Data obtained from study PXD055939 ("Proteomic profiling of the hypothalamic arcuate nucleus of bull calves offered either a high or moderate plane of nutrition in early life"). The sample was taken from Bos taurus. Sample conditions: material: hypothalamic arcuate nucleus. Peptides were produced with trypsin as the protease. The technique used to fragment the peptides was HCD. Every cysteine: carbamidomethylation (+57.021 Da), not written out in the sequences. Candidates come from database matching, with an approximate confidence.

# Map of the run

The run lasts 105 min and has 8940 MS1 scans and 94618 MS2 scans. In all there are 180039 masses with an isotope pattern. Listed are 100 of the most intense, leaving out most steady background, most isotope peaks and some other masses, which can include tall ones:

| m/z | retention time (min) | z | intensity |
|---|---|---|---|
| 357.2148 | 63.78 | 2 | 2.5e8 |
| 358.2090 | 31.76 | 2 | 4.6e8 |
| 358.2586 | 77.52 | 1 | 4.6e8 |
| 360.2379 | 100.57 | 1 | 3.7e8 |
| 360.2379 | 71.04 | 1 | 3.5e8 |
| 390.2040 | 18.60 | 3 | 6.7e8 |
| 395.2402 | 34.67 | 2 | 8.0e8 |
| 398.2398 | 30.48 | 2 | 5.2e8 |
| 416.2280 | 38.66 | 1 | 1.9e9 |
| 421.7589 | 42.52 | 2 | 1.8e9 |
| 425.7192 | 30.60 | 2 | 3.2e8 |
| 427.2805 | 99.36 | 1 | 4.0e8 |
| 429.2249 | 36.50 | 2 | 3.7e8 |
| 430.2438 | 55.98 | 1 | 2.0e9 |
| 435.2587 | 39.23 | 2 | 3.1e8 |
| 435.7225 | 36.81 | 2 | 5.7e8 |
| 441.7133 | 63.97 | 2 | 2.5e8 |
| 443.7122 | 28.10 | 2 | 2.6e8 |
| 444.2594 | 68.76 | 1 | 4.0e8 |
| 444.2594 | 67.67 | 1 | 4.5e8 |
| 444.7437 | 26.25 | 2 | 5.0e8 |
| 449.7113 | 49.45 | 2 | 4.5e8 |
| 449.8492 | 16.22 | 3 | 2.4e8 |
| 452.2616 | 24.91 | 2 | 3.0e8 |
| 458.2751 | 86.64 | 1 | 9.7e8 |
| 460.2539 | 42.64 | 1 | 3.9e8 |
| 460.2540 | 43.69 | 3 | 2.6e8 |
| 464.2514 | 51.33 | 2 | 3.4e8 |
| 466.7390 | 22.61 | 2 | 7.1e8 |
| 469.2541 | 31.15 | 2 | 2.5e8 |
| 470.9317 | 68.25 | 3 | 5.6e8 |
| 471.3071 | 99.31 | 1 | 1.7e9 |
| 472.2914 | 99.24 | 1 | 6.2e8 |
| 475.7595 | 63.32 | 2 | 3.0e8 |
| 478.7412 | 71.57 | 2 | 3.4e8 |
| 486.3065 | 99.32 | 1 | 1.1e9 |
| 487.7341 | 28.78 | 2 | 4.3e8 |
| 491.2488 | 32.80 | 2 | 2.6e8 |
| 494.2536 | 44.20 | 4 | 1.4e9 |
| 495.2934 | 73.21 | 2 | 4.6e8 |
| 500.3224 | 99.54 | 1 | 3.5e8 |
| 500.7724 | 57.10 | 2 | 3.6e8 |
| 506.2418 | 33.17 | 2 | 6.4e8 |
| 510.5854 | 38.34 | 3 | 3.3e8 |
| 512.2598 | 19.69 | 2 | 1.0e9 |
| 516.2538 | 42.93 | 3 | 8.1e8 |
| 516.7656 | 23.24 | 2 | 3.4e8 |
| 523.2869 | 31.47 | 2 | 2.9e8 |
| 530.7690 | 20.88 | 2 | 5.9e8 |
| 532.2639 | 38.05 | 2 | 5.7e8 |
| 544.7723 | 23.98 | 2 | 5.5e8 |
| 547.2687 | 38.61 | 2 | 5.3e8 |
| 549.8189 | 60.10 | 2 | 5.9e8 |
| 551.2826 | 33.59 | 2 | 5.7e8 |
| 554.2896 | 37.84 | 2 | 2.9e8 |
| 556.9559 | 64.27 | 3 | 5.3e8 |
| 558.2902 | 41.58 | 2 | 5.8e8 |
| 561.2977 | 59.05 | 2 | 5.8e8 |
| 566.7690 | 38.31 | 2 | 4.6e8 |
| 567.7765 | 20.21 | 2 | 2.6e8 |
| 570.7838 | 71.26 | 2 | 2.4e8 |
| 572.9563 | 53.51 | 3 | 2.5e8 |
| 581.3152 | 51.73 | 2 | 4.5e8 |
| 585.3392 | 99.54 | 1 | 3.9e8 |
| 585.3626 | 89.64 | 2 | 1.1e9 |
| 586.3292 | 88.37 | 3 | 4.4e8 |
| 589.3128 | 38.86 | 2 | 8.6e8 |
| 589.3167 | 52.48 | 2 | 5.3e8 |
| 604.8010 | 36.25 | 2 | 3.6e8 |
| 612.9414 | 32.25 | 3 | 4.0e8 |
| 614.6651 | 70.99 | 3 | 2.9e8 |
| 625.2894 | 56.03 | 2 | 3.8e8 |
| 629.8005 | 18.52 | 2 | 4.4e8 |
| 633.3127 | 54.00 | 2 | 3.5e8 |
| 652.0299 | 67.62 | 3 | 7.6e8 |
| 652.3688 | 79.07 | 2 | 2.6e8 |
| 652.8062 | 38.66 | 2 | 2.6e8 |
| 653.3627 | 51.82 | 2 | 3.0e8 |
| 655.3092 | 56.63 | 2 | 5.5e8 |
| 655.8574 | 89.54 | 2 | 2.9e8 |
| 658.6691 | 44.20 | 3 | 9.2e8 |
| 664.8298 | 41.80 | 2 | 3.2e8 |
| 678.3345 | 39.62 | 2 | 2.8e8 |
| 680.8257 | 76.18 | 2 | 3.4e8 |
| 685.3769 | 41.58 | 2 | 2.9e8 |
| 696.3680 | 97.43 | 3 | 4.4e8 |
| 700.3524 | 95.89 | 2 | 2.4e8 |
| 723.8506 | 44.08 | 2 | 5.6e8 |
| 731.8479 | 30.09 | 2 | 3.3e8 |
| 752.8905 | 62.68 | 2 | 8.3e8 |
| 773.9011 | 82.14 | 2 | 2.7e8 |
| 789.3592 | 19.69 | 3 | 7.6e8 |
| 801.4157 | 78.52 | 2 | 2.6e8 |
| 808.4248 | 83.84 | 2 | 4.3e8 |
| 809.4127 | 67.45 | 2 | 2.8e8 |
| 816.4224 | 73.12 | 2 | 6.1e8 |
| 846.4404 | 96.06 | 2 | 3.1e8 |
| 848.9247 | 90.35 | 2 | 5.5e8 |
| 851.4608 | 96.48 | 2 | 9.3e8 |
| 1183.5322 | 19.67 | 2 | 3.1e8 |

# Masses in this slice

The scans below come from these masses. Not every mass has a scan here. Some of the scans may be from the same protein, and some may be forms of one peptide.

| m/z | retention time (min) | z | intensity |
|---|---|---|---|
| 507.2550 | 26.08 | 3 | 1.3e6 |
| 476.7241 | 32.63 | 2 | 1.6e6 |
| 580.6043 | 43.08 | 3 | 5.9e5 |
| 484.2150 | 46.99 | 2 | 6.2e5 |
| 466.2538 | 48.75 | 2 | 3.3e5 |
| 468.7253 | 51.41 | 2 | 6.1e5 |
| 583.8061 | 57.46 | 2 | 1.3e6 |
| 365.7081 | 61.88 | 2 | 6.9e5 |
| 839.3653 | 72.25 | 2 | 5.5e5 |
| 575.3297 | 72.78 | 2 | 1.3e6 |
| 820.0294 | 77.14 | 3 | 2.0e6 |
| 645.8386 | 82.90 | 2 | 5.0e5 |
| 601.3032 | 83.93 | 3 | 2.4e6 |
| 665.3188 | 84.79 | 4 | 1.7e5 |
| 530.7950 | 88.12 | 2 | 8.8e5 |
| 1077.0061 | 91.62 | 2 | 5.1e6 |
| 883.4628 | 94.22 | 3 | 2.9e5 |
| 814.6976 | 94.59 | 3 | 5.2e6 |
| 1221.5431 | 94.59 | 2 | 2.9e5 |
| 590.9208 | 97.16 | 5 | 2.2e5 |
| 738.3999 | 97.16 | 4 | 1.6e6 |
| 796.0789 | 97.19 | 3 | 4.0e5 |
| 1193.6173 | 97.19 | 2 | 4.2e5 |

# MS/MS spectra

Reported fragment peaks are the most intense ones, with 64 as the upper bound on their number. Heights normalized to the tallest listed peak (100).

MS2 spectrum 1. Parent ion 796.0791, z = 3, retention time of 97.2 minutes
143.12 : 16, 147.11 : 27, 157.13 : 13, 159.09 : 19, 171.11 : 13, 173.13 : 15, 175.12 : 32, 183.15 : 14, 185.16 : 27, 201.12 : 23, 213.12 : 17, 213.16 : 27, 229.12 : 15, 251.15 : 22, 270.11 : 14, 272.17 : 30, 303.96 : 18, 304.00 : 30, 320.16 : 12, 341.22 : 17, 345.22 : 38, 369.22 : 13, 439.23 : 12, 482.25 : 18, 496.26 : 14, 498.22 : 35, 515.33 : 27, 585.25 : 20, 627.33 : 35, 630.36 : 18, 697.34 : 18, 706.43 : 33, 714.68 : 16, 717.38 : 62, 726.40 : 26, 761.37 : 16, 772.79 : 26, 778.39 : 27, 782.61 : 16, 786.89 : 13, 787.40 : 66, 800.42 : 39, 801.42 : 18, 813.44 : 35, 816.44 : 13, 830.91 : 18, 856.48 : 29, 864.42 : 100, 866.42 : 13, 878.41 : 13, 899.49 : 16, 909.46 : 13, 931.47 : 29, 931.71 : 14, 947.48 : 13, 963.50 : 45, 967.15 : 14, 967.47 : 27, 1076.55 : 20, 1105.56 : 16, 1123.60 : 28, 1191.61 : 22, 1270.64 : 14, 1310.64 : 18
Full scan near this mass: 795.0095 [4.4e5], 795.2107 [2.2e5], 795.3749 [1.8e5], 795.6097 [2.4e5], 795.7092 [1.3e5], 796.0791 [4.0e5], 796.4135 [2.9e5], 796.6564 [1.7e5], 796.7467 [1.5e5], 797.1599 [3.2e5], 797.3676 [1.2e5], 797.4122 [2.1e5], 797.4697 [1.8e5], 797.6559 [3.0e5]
Candidate: LVEEGVVSPGDLDLVM(ox)SDGLGLR (near certain)
Source protein: Lambda-crystallin homolog (CRYL1, Q8SPX7)
What each peak is: 864.42 y8, 787.40 y15^2, 717.38 y7, 963.50 y9, 800.42 y8-64, 345.22 y3, 627.33 b6, 498.22 int(PGDLD), 813.44 b8, 175.12 y1, 515.33 y5, 185.16 a2, 778.39 y15-18^2, 213.16 b2, 726.40 b7, 201.12 int(VE-28), 1191.61 y11, 830.91 y16^2, 630.36 y6, 482.25 y9^2, 1310.64 b13, 341.22 int(GLGL), 143.12 int(GL-28), 229.12 int(VE), 270.11 int(PGD), 171.11 int(GL)

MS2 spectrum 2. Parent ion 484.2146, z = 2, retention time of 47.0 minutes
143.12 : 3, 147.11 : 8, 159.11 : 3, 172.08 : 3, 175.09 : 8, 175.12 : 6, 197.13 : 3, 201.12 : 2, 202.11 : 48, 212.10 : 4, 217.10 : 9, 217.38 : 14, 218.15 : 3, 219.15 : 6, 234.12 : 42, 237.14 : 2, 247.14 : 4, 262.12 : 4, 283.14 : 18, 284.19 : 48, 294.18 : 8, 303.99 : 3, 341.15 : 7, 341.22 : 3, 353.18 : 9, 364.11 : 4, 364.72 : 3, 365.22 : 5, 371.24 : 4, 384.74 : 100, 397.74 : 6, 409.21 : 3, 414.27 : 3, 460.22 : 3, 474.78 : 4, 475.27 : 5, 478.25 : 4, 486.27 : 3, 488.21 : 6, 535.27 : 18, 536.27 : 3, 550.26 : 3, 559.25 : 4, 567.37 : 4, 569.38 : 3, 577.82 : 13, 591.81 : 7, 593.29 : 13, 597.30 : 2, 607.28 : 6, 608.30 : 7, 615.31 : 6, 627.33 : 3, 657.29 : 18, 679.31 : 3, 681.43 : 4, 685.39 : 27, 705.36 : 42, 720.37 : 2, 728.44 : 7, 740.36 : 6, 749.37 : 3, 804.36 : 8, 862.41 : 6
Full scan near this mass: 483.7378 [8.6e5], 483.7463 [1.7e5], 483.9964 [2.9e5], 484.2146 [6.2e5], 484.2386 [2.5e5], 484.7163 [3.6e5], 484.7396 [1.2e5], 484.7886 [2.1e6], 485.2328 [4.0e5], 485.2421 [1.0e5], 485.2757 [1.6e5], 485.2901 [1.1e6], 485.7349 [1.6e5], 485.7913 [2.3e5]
Candidate: YFTM(ox)DFK (very likely)
Source protein: Pituitary adenylate cyclase-activating polypeptide type I receptor (ADCYAP1R1, Q29627)
What each peak is: 283.14 a2, 657.29 y5, 593.29 y5-64, 147.11 y1, 294.18 y2, 804.36 y6, 740.36 y6-64, 409.21 y3

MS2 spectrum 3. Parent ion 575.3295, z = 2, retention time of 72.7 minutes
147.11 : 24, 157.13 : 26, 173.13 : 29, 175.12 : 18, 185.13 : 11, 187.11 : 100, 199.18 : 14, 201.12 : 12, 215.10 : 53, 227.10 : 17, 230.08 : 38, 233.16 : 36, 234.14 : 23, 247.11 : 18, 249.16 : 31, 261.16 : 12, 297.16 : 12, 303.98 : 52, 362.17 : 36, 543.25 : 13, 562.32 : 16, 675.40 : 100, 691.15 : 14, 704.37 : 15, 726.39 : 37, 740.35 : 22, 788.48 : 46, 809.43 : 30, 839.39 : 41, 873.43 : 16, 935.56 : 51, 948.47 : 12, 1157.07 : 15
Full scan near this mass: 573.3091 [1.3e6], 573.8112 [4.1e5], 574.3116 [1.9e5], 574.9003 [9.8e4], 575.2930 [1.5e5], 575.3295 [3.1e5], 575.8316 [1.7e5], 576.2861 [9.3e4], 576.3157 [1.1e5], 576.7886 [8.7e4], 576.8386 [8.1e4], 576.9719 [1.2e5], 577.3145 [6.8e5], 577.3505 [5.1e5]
Candidate: DVFIIQTVSK (near certain)
Source protein: Phosphoribosyl pyrophosphate synthase-associated protein 2 (PRPSAP2, A2VDS0)
What each peak is: 187.11 a2, 675.40 y6, 215.10 b2, 935.56 y8, 788.48 y7, 233.16 int(FI-28), 362.17 b3, 173.13 int(TV-28), 147.11 y1, 234.14 y2, 562.32 y5, 201.12 int(TV), 261.16 int(FI)

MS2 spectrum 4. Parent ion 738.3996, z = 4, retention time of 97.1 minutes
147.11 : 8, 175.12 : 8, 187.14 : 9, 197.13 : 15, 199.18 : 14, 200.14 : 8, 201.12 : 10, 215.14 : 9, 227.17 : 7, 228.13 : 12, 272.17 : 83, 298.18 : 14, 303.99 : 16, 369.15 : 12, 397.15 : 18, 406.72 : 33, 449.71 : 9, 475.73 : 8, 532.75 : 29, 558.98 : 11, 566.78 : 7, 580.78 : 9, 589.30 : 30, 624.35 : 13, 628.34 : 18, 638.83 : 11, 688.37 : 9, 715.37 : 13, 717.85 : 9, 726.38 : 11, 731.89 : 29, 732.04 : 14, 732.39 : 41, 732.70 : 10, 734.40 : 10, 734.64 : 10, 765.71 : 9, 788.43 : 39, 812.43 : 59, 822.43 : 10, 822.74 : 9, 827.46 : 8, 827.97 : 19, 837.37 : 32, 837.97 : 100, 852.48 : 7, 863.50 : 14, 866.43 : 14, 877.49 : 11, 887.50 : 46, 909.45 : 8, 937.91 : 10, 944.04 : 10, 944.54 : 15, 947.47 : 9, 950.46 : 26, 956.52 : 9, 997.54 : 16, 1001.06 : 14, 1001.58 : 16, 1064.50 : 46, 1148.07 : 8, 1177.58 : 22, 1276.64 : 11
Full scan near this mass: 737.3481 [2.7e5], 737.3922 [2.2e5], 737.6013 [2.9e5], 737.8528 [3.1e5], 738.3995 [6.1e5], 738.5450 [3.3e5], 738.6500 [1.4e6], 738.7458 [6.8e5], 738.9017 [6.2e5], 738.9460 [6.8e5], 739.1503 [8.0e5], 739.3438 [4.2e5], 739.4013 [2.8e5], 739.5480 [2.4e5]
Candidate: DSGHPETLINLVVLSQHLGKPPEVTNR (near certain)
Source protein: Coatomer subunit epsilon (COPE, Q28104)
What each peak is: 837.97 y15^2, 812.43 y7, 887.50 y16^2, 1064.50 b10, 732.39 y13^2 isotope, 406.72 y7^2, 837.37 b8, 589.30 b11^2, 532.75 b10^2, 731.89 y13^2, 950.46 b9, 1177.58 b11, 397.15 b4, 997.54 y9, 944.54 y17^2 isotope, 197.13 int(TL-18), 199.18 int(LI-28), 1001.06 y18^2, 715.37 y6, 624.35 y11^2, 228.13 int(IN), 369.15 a4, 638.83 b12^2, 1276.64 b12, 558.98 y15^3, 944.04 y17^2, 201.12 int(LS), 580.78 b11-17^2, 187.14 int(TL-28), 215.14 int(TL), 175.12 y1, 200.14 int(IN-28), 475.73 b9^2, 227.17 int(LI)

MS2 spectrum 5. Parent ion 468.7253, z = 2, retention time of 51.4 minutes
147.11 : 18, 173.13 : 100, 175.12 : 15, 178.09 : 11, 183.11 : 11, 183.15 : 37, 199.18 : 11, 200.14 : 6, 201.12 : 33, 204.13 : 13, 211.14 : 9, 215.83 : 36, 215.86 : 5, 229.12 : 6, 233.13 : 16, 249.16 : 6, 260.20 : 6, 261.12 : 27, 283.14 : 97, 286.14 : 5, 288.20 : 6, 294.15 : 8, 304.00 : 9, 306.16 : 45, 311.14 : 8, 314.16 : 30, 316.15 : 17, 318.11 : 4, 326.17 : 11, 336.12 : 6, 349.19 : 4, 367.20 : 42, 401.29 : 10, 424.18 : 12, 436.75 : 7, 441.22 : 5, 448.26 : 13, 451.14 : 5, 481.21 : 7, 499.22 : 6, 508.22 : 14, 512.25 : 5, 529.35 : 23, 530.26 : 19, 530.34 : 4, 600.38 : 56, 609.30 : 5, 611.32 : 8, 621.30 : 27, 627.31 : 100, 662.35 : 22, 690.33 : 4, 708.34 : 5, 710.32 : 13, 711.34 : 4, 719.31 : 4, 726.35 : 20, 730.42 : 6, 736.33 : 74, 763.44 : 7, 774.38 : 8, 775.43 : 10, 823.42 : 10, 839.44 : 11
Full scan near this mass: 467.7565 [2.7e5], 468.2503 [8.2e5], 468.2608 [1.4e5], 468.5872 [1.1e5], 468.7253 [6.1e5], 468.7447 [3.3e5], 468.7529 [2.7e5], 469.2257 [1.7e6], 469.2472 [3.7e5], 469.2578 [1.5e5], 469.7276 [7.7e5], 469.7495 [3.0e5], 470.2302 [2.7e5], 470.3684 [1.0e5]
Candidate: SLDLSDMR (near certain)
Source protein: Pituitary adenylate cyclase-activating polypeptide type I receptor (ADCYAP1R1, Q29627)
What each peak is: 173.13 a2, 736.33 y6, 306.16 y2, 201.12 b2, 621.30 y5, 316.15 b3, 175.12 y1, 508.22 y4, 183.11 b2-18, 719.31 y6-17
Apparently also in the isolation window: DGYAQILR (2+), giving 288.20 y2, 336.12 b3, 401.29 y3, 529.35 y4, 600.38 y5, 763.44 y6

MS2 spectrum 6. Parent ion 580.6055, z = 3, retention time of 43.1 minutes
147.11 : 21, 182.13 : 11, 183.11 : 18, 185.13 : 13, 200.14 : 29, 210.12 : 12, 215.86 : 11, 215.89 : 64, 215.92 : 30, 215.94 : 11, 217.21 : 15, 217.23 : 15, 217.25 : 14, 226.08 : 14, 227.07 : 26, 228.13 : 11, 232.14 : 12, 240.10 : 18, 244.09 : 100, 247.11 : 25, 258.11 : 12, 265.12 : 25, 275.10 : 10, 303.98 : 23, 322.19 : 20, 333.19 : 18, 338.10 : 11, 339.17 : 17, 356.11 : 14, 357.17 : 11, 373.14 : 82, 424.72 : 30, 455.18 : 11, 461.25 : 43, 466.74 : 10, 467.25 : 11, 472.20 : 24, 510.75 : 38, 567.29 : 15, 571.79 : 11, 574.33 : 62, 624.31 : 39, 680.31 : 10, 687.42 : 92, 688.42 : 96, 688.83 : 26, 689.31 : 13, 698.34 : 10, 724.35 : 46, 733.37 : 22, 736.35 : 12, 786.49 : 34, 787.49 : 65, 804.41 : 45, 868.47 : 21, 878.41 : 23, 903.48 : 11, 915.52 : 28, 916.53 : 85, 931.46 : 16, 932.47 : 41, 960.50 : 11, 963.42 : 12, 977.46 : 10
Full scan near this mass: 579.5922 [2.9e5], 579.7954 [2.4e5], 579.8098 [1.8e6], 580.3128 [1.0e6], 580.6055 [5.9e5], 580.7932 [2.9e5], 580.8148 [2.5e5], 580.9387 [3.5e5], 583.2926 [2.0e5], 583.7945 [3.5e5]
Candidate: EYAENIGDGRSPEFR (very likely)
Source protein: Beta-catenin-like protein 1 (CTNNBL1, O62703)
What each peak is: 724.35 y13^2, 624.31 y11^2, 510.75 y9^2, 424.72 y7^2, 688.83 y12^2, 265.12 a2, 322.19 y2, 567.29 y10^2, 275.10 b2-18, 680.31 y12-17^2
Apparently also in the isolation window: DQEVLLQTGR (2+), giving 232.14 y2, 244.09 b2, 333.19 y3, 373.14 b3, 461.25 y4, 472.20 b4, 574.33 y5, 687.42 y6, 915.52 y8

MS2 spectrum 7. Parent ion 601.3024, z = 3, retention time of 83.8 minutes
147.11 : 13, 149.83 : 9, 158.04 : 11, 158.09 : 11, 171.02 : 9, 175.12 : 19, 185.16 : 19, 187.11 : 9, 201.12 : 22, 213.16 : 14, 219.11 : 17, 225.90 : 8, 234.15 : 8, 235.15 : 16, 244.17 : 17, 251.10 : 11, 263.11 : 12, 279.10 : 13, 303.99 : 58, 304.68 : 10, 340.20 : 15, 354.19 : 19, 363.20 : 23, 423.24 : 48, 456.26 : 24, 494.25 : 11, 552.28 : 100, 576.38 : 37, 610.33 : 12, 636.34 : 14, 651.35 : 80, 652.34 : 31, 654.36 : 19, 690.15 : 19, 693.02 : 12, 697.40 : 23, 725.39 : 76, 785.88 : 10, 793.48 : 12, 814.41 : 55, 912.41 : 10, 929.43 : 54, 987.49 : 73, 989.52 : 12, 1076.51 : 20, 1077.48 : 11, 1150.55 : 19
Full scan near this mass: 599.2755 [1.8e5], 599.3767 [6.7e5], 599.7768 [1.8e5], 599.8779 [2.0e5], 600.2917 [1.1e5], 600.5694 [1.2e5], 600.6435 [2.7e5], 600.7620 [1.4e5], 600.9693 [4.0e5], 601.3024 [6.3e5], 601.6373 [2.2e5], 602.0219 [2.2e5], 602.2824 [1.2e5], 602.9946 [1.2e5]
Candidate: no peptide assigned

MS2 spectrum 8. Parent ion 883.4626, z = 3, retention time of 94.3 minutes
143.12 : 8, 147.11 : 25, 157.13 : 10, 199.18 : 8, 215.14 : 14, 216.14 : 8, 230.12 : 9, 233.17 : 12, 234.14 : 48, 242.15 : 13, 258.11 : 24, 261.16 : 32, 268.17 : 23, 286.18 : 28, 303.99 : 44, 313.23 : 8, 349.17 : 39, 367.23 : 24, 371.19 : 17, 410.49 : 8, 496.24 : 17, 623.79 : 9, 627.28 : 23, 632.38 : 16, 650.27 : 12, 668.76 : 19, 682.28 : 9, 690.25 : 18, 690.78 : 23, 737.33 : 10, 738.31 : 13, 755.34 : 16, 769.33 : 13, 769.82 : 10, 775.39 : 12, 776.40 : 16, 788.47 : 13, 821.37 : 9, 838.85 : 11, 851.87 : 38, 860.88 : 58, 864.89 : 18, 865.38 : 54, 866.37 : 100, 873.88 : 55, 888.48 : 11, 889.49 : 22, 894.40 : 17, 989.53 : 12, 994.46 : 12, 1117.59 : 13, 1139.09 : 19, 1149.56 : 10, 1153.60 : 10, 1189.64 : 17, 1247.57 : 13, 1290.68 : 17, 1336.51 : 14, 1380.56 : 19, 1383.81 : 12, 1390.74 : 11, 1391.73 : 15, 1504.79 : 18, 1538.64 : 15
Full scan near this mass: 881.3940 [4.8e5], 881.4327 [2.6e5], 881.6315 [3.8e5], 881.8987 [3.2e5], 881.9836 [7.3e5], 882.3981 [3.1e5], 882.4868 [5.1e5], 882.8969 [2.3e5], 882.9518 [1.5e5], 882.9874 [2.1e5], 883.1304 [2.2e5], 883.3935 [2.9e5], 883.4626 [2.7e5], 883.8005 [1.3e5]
Candidate: QEIPSAGESHEVPGTLNIGVPQIFK isolated at M+1 (likely)
Source protein: Zinc finger protein 24 (ZNF24, A0ABI0NTK4), if the peptide is right
What each peak is: 147.11 y1, 258.11 b2, 268.17 y4^2, 371.19 b3, 632.38 y5, 788.47 y7, 1247.57 b12-17, 1383.81 y13, 623.79 b12-18^2, 230.12 a2

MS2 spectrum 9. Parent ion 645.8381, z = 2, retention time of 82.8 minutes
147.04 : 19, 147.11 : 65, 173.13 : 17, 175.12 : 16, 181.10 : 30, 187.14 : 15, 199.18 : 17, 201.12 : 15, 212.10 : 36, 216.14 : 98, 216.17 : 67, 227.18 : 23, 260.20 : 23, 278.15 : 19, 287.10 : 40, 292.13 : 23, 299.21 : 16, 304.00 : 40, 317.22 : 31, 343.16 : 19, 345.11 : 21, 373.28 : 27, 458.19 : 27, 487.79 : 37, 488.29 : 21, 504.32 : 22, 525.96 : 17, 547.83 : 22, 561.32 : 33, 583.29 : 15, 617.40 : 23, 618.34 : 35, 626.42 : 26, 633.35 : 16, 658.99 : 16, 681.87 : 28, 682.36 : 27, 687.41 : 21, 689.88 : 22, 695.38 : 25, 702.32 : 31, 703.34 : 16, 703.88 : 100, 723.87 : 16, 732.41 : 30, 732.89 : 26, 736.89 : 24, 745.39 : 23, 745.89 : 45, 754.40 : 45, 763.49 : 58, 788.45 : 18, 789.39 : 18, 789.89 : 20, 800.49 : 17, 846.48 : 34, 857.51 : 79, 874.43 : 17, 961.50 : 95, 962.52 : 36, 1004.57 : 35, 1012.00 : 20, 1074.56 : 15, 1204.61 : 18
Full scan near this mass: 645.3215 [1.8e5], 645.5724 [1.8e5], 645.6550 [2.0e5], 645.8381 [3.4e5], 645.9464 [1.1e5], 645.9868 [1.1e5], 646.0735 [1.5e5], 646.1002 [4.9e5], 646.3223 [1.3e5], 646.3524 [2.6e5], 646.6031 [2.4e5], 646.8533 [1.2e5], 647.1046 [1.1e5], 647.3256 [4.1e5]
Candidate: DGNFGLQELGLK (near certain)
Source protein: Receptor protein-tyrosine kinase (ERBB4, A0A3Q1MCI9)
What each peak is: 857.51 y8, 147.11 y1, 287.10 b3, 1004.57 y9, 317.22 y3, 260.20 y2, 687.41 y6, 800.49 y7, 299.21 y3-18

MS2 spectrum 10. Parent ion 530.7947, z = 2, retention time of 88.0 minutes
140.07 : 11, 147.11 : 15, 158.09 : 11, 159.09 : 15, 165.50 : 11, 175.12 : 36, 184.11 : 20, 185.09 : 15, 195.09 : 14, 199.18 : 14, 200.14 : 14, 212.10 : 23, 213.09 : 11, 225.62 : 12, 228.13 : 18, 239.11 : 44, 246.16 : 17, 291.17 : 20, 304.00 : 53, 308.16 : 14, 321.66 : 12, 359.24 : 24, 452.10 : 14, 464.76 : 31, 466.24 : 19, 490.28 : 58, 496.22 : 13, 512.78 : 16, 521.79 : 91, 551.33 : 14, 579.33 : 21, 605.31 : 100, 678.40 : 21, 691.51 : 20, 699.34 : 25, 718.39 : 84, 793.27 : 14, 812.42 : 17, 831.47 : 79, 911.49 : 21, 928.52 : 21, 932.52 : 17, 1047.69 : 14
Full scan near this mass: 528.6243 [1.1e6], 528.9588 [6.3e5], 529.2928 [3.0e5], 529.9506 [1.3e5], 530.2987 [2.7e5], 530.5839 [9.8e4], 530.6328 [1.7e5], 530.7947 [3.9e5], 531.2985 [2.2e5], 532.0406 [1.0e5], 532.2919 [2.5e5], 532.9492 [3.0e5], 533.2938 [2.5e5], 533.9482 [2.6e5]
Candidate: QTLLDMIAR (near certain)
Source protein: Cullin-3 (CUL3, A0AAA9T669)
What each peak is: 605.31 y5, 521.79 prec-18^2, 718.39 y6, 831.47 y7, 490.28 y4, 175.12 y1, 359.24 y3, 212.10 b2-18, 246.16 y2, 932.52 y8, 213.09 b2-17, 158.09 y1-17

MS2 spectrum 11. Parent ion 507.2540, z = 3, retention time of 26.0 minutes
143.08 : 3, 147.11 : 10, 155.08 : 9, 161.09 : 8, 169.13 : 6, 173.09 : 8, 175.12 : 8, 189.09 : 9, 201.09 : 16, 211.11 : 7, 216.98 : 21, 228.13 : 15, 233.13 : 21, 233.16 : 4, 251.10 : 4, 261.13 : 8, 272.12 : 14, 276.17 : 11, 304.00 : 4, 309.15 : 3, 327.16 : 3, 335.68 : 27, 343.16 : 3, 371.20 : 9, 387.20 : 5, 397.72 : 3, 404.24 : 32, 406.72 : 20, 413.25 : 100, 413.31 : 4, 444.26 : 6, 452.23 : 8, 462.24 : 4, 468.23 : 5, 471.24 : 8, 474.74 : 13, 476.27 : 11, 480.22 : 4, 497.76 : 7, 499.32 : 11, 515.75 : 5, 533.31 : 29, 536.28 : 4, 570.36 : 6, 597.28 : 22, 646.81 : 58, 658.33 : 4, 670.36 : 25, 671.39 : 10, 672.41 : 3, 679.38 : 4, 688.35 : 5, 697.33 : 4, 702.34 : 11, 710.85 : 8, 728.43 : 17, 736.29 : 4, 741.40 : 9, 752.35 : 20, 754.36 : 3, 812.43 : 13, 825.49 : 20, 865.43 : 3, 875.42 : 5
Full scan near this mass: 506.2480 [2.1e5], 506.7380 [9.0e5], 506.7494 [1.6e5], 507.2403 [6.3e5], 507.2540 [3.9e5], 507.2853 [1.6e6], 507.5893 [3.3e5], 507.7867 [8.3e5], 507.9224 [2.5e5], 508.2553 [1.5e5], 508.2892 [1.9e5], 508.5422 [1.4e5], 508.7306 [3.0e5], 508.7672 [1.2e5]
Candidate: VQVYQEPDRETR (near certain)
Source protein: Phosphoribosyl pyrophosphate synthase-associated protein 2 (PRPSAP2, A2VDS0)
What each peak is: 646.81 y10^2, 597.28 y9^2, 228.13 b2, 702.34 y11-17^2, 276.17 y2, 710.85 y11^2, 175.12 y1, 211.11 b2-17, 515.75 y8^2, 387.20 y6^2, 658.33 y5-18

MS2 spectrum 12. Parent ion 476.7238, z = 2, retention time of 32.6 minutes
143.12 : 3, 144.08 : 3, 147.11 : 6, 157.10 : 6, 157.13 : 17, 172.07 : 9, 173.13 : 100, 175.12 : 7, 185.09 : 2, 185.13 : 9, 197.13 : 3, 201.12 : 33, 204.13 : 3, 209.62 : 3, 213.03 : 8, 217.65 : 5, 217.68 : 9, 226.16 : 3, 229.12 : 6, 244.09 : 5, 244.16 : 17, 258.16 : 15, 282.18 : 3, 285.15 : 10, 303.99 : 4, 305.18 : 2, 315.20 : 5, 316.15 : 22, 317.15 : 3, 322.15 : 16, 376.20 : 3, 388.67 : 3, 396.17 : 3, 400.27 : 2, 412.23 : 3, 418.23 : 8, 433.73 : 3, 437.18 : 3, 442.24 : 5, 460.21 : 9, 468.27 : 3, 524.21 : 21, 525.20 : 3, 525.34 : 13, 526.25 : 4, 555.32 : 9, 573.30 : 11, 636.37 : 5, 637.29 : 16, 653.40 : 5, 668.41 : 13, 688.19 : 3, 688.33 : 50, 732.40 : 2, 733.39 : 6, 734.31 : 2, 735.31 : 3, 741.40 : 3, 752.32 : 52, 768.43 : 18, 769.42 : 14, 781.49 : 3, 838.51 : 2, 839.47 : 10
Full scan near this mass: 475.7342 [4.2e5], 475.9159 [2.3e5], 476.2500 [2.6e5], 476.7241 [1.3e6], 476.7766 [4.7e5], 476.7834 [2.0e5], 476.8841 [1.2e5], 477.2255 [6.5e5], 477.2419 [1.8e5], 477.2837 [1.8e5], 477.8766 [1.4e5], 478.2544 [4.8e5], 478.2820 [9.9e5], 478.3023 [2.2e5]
Relative to scan 5, the neutral mass is about 16.00 Da heavier. The peaks in common include that scan's b2, b3 and y1. Moved by the same mass: that scan's y2 to 322.15, y4 to 524.21, y5 to 637.29, y6 to 752.32.
Candidate: SLDLSDM(ox)R (near certain)
Source protein: Pituitary adenylate cyclase-activating polypeptide type I receptor (ADCYAP1R1, Q29627)
What each peak is: 173.13 a2, 752.32 y6, 688.33 y6-64, 201.12 b2, 316.15 b3, 524.21 y4, 322.15 y2, 637.29 y5, 258.16 y2-64, 573.30 y5-64, 460.21 y4-64, 175.12 y1, 229.12 int(LD), 437.18 y3, 734.31 y6-18
Apparently also in the isolation window: LADQPLAPK (2+), giving 147.11 y1, 185.13 b2, 244.16 y2, 315.20 y3, 525.34 y5, 653.40 y6, 768.43 y7

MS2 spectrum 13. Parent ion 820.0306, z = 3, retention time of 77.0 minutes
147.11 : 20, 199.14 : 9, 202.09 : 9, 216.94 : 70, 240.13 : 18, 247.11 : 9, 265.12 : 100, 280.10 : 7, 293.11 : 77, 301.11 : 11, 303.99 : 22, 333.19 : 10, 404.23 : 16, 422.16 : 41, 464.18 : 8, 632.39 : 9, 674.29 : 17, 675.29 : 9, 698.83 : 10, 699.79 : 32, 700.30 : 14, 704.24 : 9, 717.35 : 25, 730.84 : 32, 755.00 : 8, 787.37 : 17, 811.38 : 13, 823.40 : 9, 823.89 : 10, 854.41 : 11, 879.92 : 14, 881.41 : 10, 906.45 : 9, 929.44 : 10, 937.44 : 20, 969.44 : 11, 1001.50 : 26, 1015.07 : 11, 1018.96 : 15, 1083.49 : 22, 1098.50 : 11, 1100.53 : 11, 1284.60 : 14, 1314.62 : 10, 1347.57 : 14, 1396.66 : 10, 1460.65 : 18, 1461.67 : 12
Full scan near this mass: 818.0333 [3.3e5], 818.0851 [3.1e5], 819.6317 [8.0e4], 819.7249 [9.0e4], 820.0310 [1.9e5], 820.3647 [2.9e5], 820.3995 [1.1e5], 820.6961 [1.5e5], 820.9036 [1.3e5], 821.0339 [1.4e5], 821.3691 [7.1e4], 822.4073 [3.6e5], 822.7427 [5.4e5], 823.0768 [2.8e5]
Candidate: YEEYDNAIITMM(ox)NHPTDAWK (toss-up); else YEEYDNAIITM(ox)MNHPTDAWK (toss-up)
The doubt is over which residue is modified.
Source protein: Clathrin heavy chain 1 (CLTC, P49951)
What each peak is, assuming the first: 265.12 a2, 293.11 b2, 422.16 b3, 730.84 y12^2, 717.35 y6, 1083.49 y18^2, 937.44 y16^2, 147.11 y1, 1460.65 y12, 787.37 y13^2, 674.29 y11^2, 404.23 y3, 1018.96 y17^2, 879.92 y15^2, 1347.57 y11, 854.41 y7, 301.11 int(DNA), 333.19 y2, 1396.66 y12-64

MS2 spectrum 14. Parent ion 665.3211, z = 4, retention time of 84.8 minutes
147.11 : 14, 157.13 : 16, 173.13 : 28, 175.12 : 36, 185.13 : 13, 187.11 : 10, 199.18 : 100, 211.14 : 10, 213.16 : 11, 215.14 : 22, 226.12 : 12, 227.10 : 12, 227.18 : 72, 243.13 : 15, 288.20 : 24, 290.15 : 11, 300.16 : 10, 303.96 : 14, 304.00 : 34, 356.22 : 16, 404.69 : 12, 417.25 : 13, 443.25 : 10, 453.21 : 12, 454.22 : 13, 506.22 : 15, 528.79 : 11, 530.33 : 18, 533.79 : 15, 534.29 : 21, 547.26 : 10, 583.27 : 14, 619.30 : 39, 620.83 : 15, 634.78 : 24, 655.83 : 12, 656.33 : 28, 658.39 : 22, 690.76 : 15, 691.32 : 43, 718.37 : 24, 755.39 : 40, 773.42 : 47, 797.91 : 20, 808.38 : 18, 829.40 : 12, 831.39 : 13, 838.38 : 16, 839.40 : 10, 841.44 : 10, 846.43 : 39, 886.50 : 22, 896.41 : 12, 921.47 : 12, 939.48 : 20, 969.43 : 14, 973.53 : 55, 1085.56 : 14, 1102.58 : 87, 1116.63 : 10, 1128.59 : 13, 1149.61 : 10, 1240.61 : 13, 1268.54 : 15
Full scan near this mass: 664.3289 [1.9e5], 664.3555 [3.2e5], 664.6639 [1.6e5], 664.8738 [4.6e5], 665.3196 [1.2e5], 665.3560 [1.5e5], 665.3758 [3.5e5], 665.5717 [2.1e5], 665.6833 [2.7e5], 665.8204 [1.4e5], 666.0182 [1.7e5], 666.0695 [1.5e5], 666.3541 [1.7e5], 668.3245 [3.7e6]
Candidate: NLM(ox)HAPQVADAILGNQMFTHYDR (near certain)
Source protein: Clathrin heavy chain 1 (CLTC, P49951)
What each peak is: 691.32 y5, 175.12 y1, 634.78 y10^2, 808.38 b7, 838.38 y6, 1268.54 y10, 583.27 b5, 969.43 y7, 454.22 b8^2, 453.21 y3, 404.69 b7^2, 290.15 y2, 547.26 b10^2

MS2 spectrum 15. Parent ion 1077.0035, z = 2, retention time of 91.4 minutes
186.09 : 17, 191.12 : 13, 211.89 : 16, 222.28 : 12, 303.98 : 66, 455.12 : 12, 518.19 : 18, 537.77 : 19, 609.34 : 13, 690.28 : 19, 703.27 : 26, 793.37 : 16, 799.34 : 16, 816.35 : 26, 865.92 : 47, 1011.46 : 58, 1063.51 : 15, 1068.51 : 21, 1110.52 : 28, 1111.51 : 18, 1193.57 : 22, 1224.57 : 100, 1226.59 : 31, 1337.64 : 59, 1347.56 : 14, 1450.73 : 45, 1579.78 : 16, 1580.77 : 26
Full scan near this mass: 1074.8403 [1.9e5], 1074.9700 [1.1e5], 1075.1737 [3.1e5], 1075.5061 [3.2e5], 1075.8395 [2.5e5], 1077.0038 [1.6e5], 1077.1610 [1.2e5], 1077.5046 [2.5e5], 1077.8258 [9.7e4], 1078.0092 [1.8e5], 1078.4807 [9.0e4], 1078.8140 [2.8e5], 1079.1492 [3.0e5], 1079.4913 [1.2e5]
Candidate: GQCDLELINVCNENSLFK (very likely)
Source protein: Clathrin heavy chain 1 (CLTC, P49951)
What each peak is: 1224.57 y10, 1337.64 y11, 1011.46 y8, 1450.73 y12, 1110.52 y9, 703.27 b6, 1580.77 y13 isotope, 816.35 b7, 518.19 int(CDLE), 186.09 b2, 1579.78 y13

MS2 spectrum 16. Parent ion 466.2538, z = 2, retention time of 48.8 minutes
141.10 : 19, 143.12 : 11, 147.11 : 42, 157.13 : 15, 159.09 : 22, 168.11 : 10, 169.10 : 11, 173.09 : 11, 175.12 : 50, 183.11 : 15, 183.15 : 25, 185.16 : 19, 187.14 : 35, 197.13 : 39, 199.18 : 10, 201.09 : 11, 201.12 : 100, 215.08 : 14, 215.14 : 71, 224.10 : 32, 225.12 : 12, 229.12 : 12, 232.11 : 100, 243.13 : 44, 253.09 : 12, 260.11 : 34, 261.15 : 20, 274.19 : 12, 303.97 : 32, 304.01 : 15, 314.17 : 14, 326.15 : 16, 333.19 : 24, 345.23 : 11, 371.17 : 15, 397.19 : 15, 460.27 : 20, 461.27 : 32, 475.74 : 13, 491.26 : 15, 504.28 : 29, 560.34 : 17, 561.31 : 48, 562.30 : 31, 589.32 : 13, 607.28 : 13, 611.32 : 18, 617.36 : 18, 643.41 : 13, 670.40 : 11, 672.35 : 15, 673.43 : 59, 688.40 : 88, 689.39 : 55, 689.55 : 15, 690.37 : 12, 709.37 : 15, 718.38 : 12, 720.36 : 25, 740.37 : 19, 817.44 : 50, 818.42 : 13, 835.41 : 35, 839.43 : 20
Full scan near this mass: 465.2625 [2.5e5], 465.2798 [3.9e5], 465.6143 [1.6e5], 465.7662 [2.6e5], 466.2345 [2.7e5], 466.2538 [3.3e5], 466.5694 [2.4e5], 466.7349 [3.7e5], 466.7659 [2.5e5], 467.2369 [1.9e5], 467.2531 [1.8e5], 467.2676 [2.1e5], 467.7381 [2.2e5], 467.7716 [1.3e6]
Candidate: ELQTWVR (toss-up); else EIQTWVR (toss-up)
These differ only by I and L, which have the same mass.
Source protein: Zinc finger protein 24 (ZNF24, A0ABI0NTK4)
What each peak is, assuming the first: 215.14 a2, 175.12 y1, 561.31 y4, 243.13 b2, 159.09 immonium W, 460.27 y3, 740.37 b6-17, 672.35 y5-17, 274.19 y2, 225.12 b2-18

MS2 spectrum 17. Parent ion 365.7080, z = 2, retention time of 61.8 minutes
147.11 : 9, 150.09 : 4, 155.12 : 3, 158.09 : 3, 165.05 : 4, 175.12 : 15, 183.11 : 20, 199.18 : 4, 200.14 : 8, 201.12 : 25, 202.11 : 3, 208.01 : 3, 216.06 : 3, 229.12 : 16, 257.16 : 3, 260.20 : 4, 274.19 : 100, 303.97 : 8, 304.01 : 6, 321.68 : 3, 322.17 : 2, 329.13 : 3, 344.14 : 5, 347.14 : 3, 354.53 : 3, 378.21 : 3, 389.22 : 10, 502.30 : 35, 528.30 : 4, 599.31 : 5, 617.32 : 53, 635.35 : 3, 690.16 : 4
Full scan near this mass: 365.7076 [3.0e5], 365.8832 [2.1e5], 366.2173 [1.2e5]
Candidate: unidentified

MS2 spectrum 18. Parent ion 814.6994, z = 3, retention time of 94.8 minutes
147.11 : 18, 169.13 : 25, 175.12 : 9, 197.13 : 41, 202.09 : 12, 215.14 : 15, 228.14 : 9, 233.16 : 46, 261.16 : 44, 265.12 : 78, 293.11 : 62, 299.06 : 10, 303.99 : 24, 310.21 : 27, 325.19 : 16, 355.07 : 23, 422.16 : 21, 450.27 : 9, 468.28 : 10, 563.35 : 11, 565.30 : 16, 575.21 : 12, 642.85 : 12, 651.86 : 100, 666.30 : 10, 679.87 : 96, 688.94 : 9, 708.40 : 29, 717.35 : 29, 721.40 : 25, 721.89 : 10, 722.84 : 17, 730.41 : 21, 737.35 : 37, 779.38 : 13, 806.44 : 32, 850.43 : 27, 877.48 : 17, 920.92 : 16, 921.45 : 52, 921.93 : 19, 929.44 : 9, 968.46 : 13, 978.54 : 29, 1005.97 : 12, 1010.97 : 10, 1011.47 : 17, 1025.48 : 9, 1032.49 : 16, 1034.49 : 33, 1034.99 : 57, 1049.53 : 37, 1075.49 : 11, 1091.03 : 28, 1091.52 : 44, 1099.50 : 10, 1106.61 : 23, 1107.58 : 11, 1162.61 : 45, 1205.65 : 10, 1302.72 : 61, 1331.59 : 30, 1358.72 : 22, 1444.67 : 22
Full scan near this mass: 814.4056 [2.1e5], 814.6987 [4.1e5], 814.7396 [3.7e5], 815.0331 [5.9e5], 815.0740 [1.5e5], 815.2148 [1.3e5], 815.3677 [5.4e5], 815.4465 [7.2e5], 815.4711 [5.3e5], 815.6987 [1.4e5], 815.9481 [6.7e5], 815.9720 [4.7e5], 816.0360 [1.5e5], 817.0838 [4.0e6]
Candidate: YEEYDNAIITMMNHPTDAWK (near certain)
Source protein: Clathrin heavy chain 1 (CLTC, P49951)
What each peak is: 265.12 a2, 293.11 b2, 1331.59 y11, 717.35 y6, 1444.67 y12, 422.16 b3, 147.11 y1, 722.84 y12^2, 1011.47 y17^2 isotope, 920.92 y16-17^2, 779.38 y13^2, 968.46 y8, 1075.49 y18^2, 1099.50 y9, 1010.97 y17^2, 666.30 y11^2, 929.44 y16^2

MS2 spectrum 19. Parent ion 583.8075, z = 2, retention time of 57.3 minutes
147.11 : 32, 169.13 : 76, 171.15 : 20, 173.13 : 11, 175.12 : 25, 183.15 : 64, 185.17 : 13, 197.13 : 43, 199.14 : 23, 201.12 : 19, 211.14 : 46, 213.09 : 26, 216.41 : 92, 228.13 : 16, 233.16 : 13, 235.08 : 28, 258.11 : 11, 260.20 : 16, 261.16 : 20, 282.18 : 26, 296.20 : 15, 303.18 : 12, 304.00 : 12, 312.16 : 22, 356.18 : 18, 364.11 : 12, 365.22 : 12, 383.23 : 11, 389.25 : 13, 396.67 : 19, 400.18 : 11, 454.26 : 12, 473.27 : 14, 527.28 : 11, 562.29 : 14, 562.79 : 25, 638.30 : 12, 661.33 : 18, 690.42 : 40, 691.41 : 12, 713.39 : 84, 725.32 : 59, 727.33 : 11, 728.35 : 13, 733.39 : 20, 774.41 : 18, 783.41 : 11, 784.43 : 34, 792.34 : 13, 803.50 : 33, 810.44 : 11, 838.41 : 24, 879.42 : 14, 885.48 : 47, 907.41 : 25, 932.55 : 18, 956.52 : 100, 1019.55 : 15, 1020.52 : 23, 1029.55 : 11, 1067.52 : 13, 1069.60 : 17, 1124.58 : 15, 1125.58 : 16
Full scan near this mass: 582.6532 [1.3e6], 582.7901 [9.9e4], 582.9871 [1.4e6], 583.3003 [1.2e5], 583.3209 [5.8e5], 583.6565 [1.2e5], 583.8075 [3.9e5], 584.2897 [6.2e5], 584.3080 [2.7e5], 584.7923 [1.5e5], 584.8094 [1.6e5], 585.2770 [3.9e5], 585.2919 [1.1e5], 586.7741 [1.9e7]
Candidate: M(ox)SELSTITLR (very likely)
Source protein: Pituitary adenylate cyclase-activating polypeptide type I receptor (ADCYAP1R1, Q29627)
What each peak is: 690.42 y6, 803.50 y7, 235.08 b2, 175.12 y1, 932.55 y8, 1019.55 y9, 879.42 b8, 389.25 y3, 364.11 b3

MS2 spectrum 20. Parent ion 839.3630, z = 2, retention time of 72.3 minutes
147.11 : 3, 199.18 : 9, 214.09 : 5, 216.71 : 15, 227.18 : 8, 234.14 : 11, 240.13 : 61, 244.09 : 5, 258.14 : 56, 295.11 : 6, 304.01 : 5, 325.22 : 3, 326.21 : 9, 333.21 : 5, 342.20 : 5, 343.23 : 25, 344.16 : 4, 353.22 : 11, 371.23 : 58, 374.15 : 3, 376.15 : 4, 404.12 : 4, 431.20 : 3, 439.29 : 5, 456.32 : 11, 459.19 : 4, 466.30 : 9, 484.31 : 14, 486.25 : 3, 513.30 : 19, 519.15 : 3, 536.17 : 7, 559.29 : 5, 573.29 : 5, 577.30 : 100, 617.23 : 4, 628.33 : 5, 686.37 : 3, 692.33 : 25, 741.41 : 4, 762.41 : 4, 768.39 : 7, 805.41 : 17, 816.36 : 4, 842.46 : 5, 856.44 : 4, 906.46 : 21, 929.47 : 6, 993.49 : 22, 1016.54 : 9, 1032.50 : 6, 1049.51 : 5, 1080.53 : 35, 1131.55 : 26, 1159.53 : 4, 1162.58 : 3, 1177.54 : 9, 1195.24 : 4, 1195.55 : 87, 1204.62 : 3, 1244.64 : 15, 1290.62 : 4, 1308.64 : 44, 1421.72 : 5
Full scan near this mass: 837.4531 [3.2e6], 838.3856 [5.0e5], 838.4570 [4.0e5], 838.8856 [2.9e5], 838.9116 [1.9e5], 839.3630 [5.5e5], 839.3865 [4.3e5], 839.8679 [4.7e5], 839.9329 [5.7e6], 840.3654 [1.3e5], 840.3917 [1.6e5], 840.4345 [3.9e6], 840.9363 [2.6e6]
Candidate: GQCDLELINVCNEN (toss-up)
Source protein: Clathrin heavy chain 1 (CLTC, P49951), if the peptide is right
What each peak is: 536.17 y4, 244.09 y2-18, 816.36 b7, 376.15 y3, 617.23 y5-18, 519.15 y4-17

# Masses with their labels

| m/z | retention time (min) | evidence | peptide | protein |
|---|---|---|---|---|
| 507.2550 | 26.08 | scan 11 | VQVYQEPDRETR | PRPSAP2 |
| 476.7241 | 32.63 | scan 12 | SLDLSDM(ox)R | ADCYAP1R1 |
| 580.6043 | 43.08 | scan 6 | EYAENIGDGRSPEFR | CTNNBL1 |
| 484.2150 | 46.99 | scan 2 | YFTM(ox)DFK | ADCYAP1R1 |
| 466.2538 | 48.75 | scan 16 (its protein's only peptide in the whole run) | ELQTWVR (I or L uncertain) | ZNF24 (rests on one peptide) |
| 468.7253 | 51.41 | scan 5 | SLDLSDMR | ADCYAP1R1 |
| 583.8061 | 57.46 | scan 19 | M(ox)SELSTITLR | ADCYAP1R1 |
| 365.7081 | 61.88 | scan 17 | unassigned | - |
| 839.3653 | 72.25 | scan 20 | GQCDLELINVCNEN (only a guess) | CLTC, if the peptide is right |
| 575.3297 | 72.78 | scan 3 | DVFIIQTVSK | PRPSAP2 |
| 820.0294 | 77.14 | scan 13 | YEEYDNAIITMM(ox)NHPTDAWK (site uncertain) | CLTC |
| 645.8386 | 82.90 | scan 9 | DGNFGLQELGLK | ERBB4 |
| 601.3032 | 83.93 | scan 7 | unassigned | - |
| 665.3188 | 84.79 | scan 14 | NLM(ox)HAPQVADAILGNQMFTHYDR | CLTC |
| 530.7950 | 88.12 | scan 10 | QTLLDMIAR | CUL3 |
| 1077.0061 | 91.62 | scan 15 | GQCDLELINVCNENSLFK | CLTC |
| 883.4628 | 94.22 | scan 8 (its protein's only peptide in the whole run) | QEIPSAGESHEVPGTLNIGVPQIFK isolated at M+1 (uncertain) | ZNF24, if the peptide is right (rests on one peptide) |
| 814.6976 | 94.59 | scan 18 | YEEYDNAIITMMNHPTDAWK | CLTC |
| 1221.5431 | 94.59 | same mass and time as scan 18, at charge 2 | YEEYDNAIITMMNHPTDAWK | CLTC |
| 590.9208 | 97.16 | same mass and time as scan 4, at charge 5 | DSGHPETLINLVVLSQHLGKPPEVTNR | COPE |
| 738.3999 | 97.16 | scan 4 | DSGHPETLINLVVLSQHLGKPPEVTNR | COPE |
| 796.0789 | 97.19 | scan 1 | LVEEGVVSPGDLDLVM(ox)SDGLGLR | CRYL1 |
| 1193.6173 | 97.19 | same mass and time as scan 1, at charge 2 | LVEEGVVSPGDLDLVM(ox)SDGLGLR | CRYL1 |

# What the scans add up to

- Scans 2, 5, 12 and 19: 3 peptides of Pituitary adenylate cyclase-activating polypeptide type I receptor (ADCYAP1R1, Q29627). These scans cover residues 122-129, 386-395 and 468-474 of its 513 residues.
- Scans 3 and 11: 2 peptides of Phosphoribosyl pyrophosphate synthase-associated protein 2 (PRPSAP2, A2VDS0). These scans cover residues 49-60 and 71-80 of its 369 residues.
- Scans 13, 14, 15 and 18: 3 peptides of Clathrin heavy chain 1 (CLTC, P49951). These scans cover residues 588-610, 924-941 and 1368-1387 of its 1675 residues. Scan 20 may belong here too.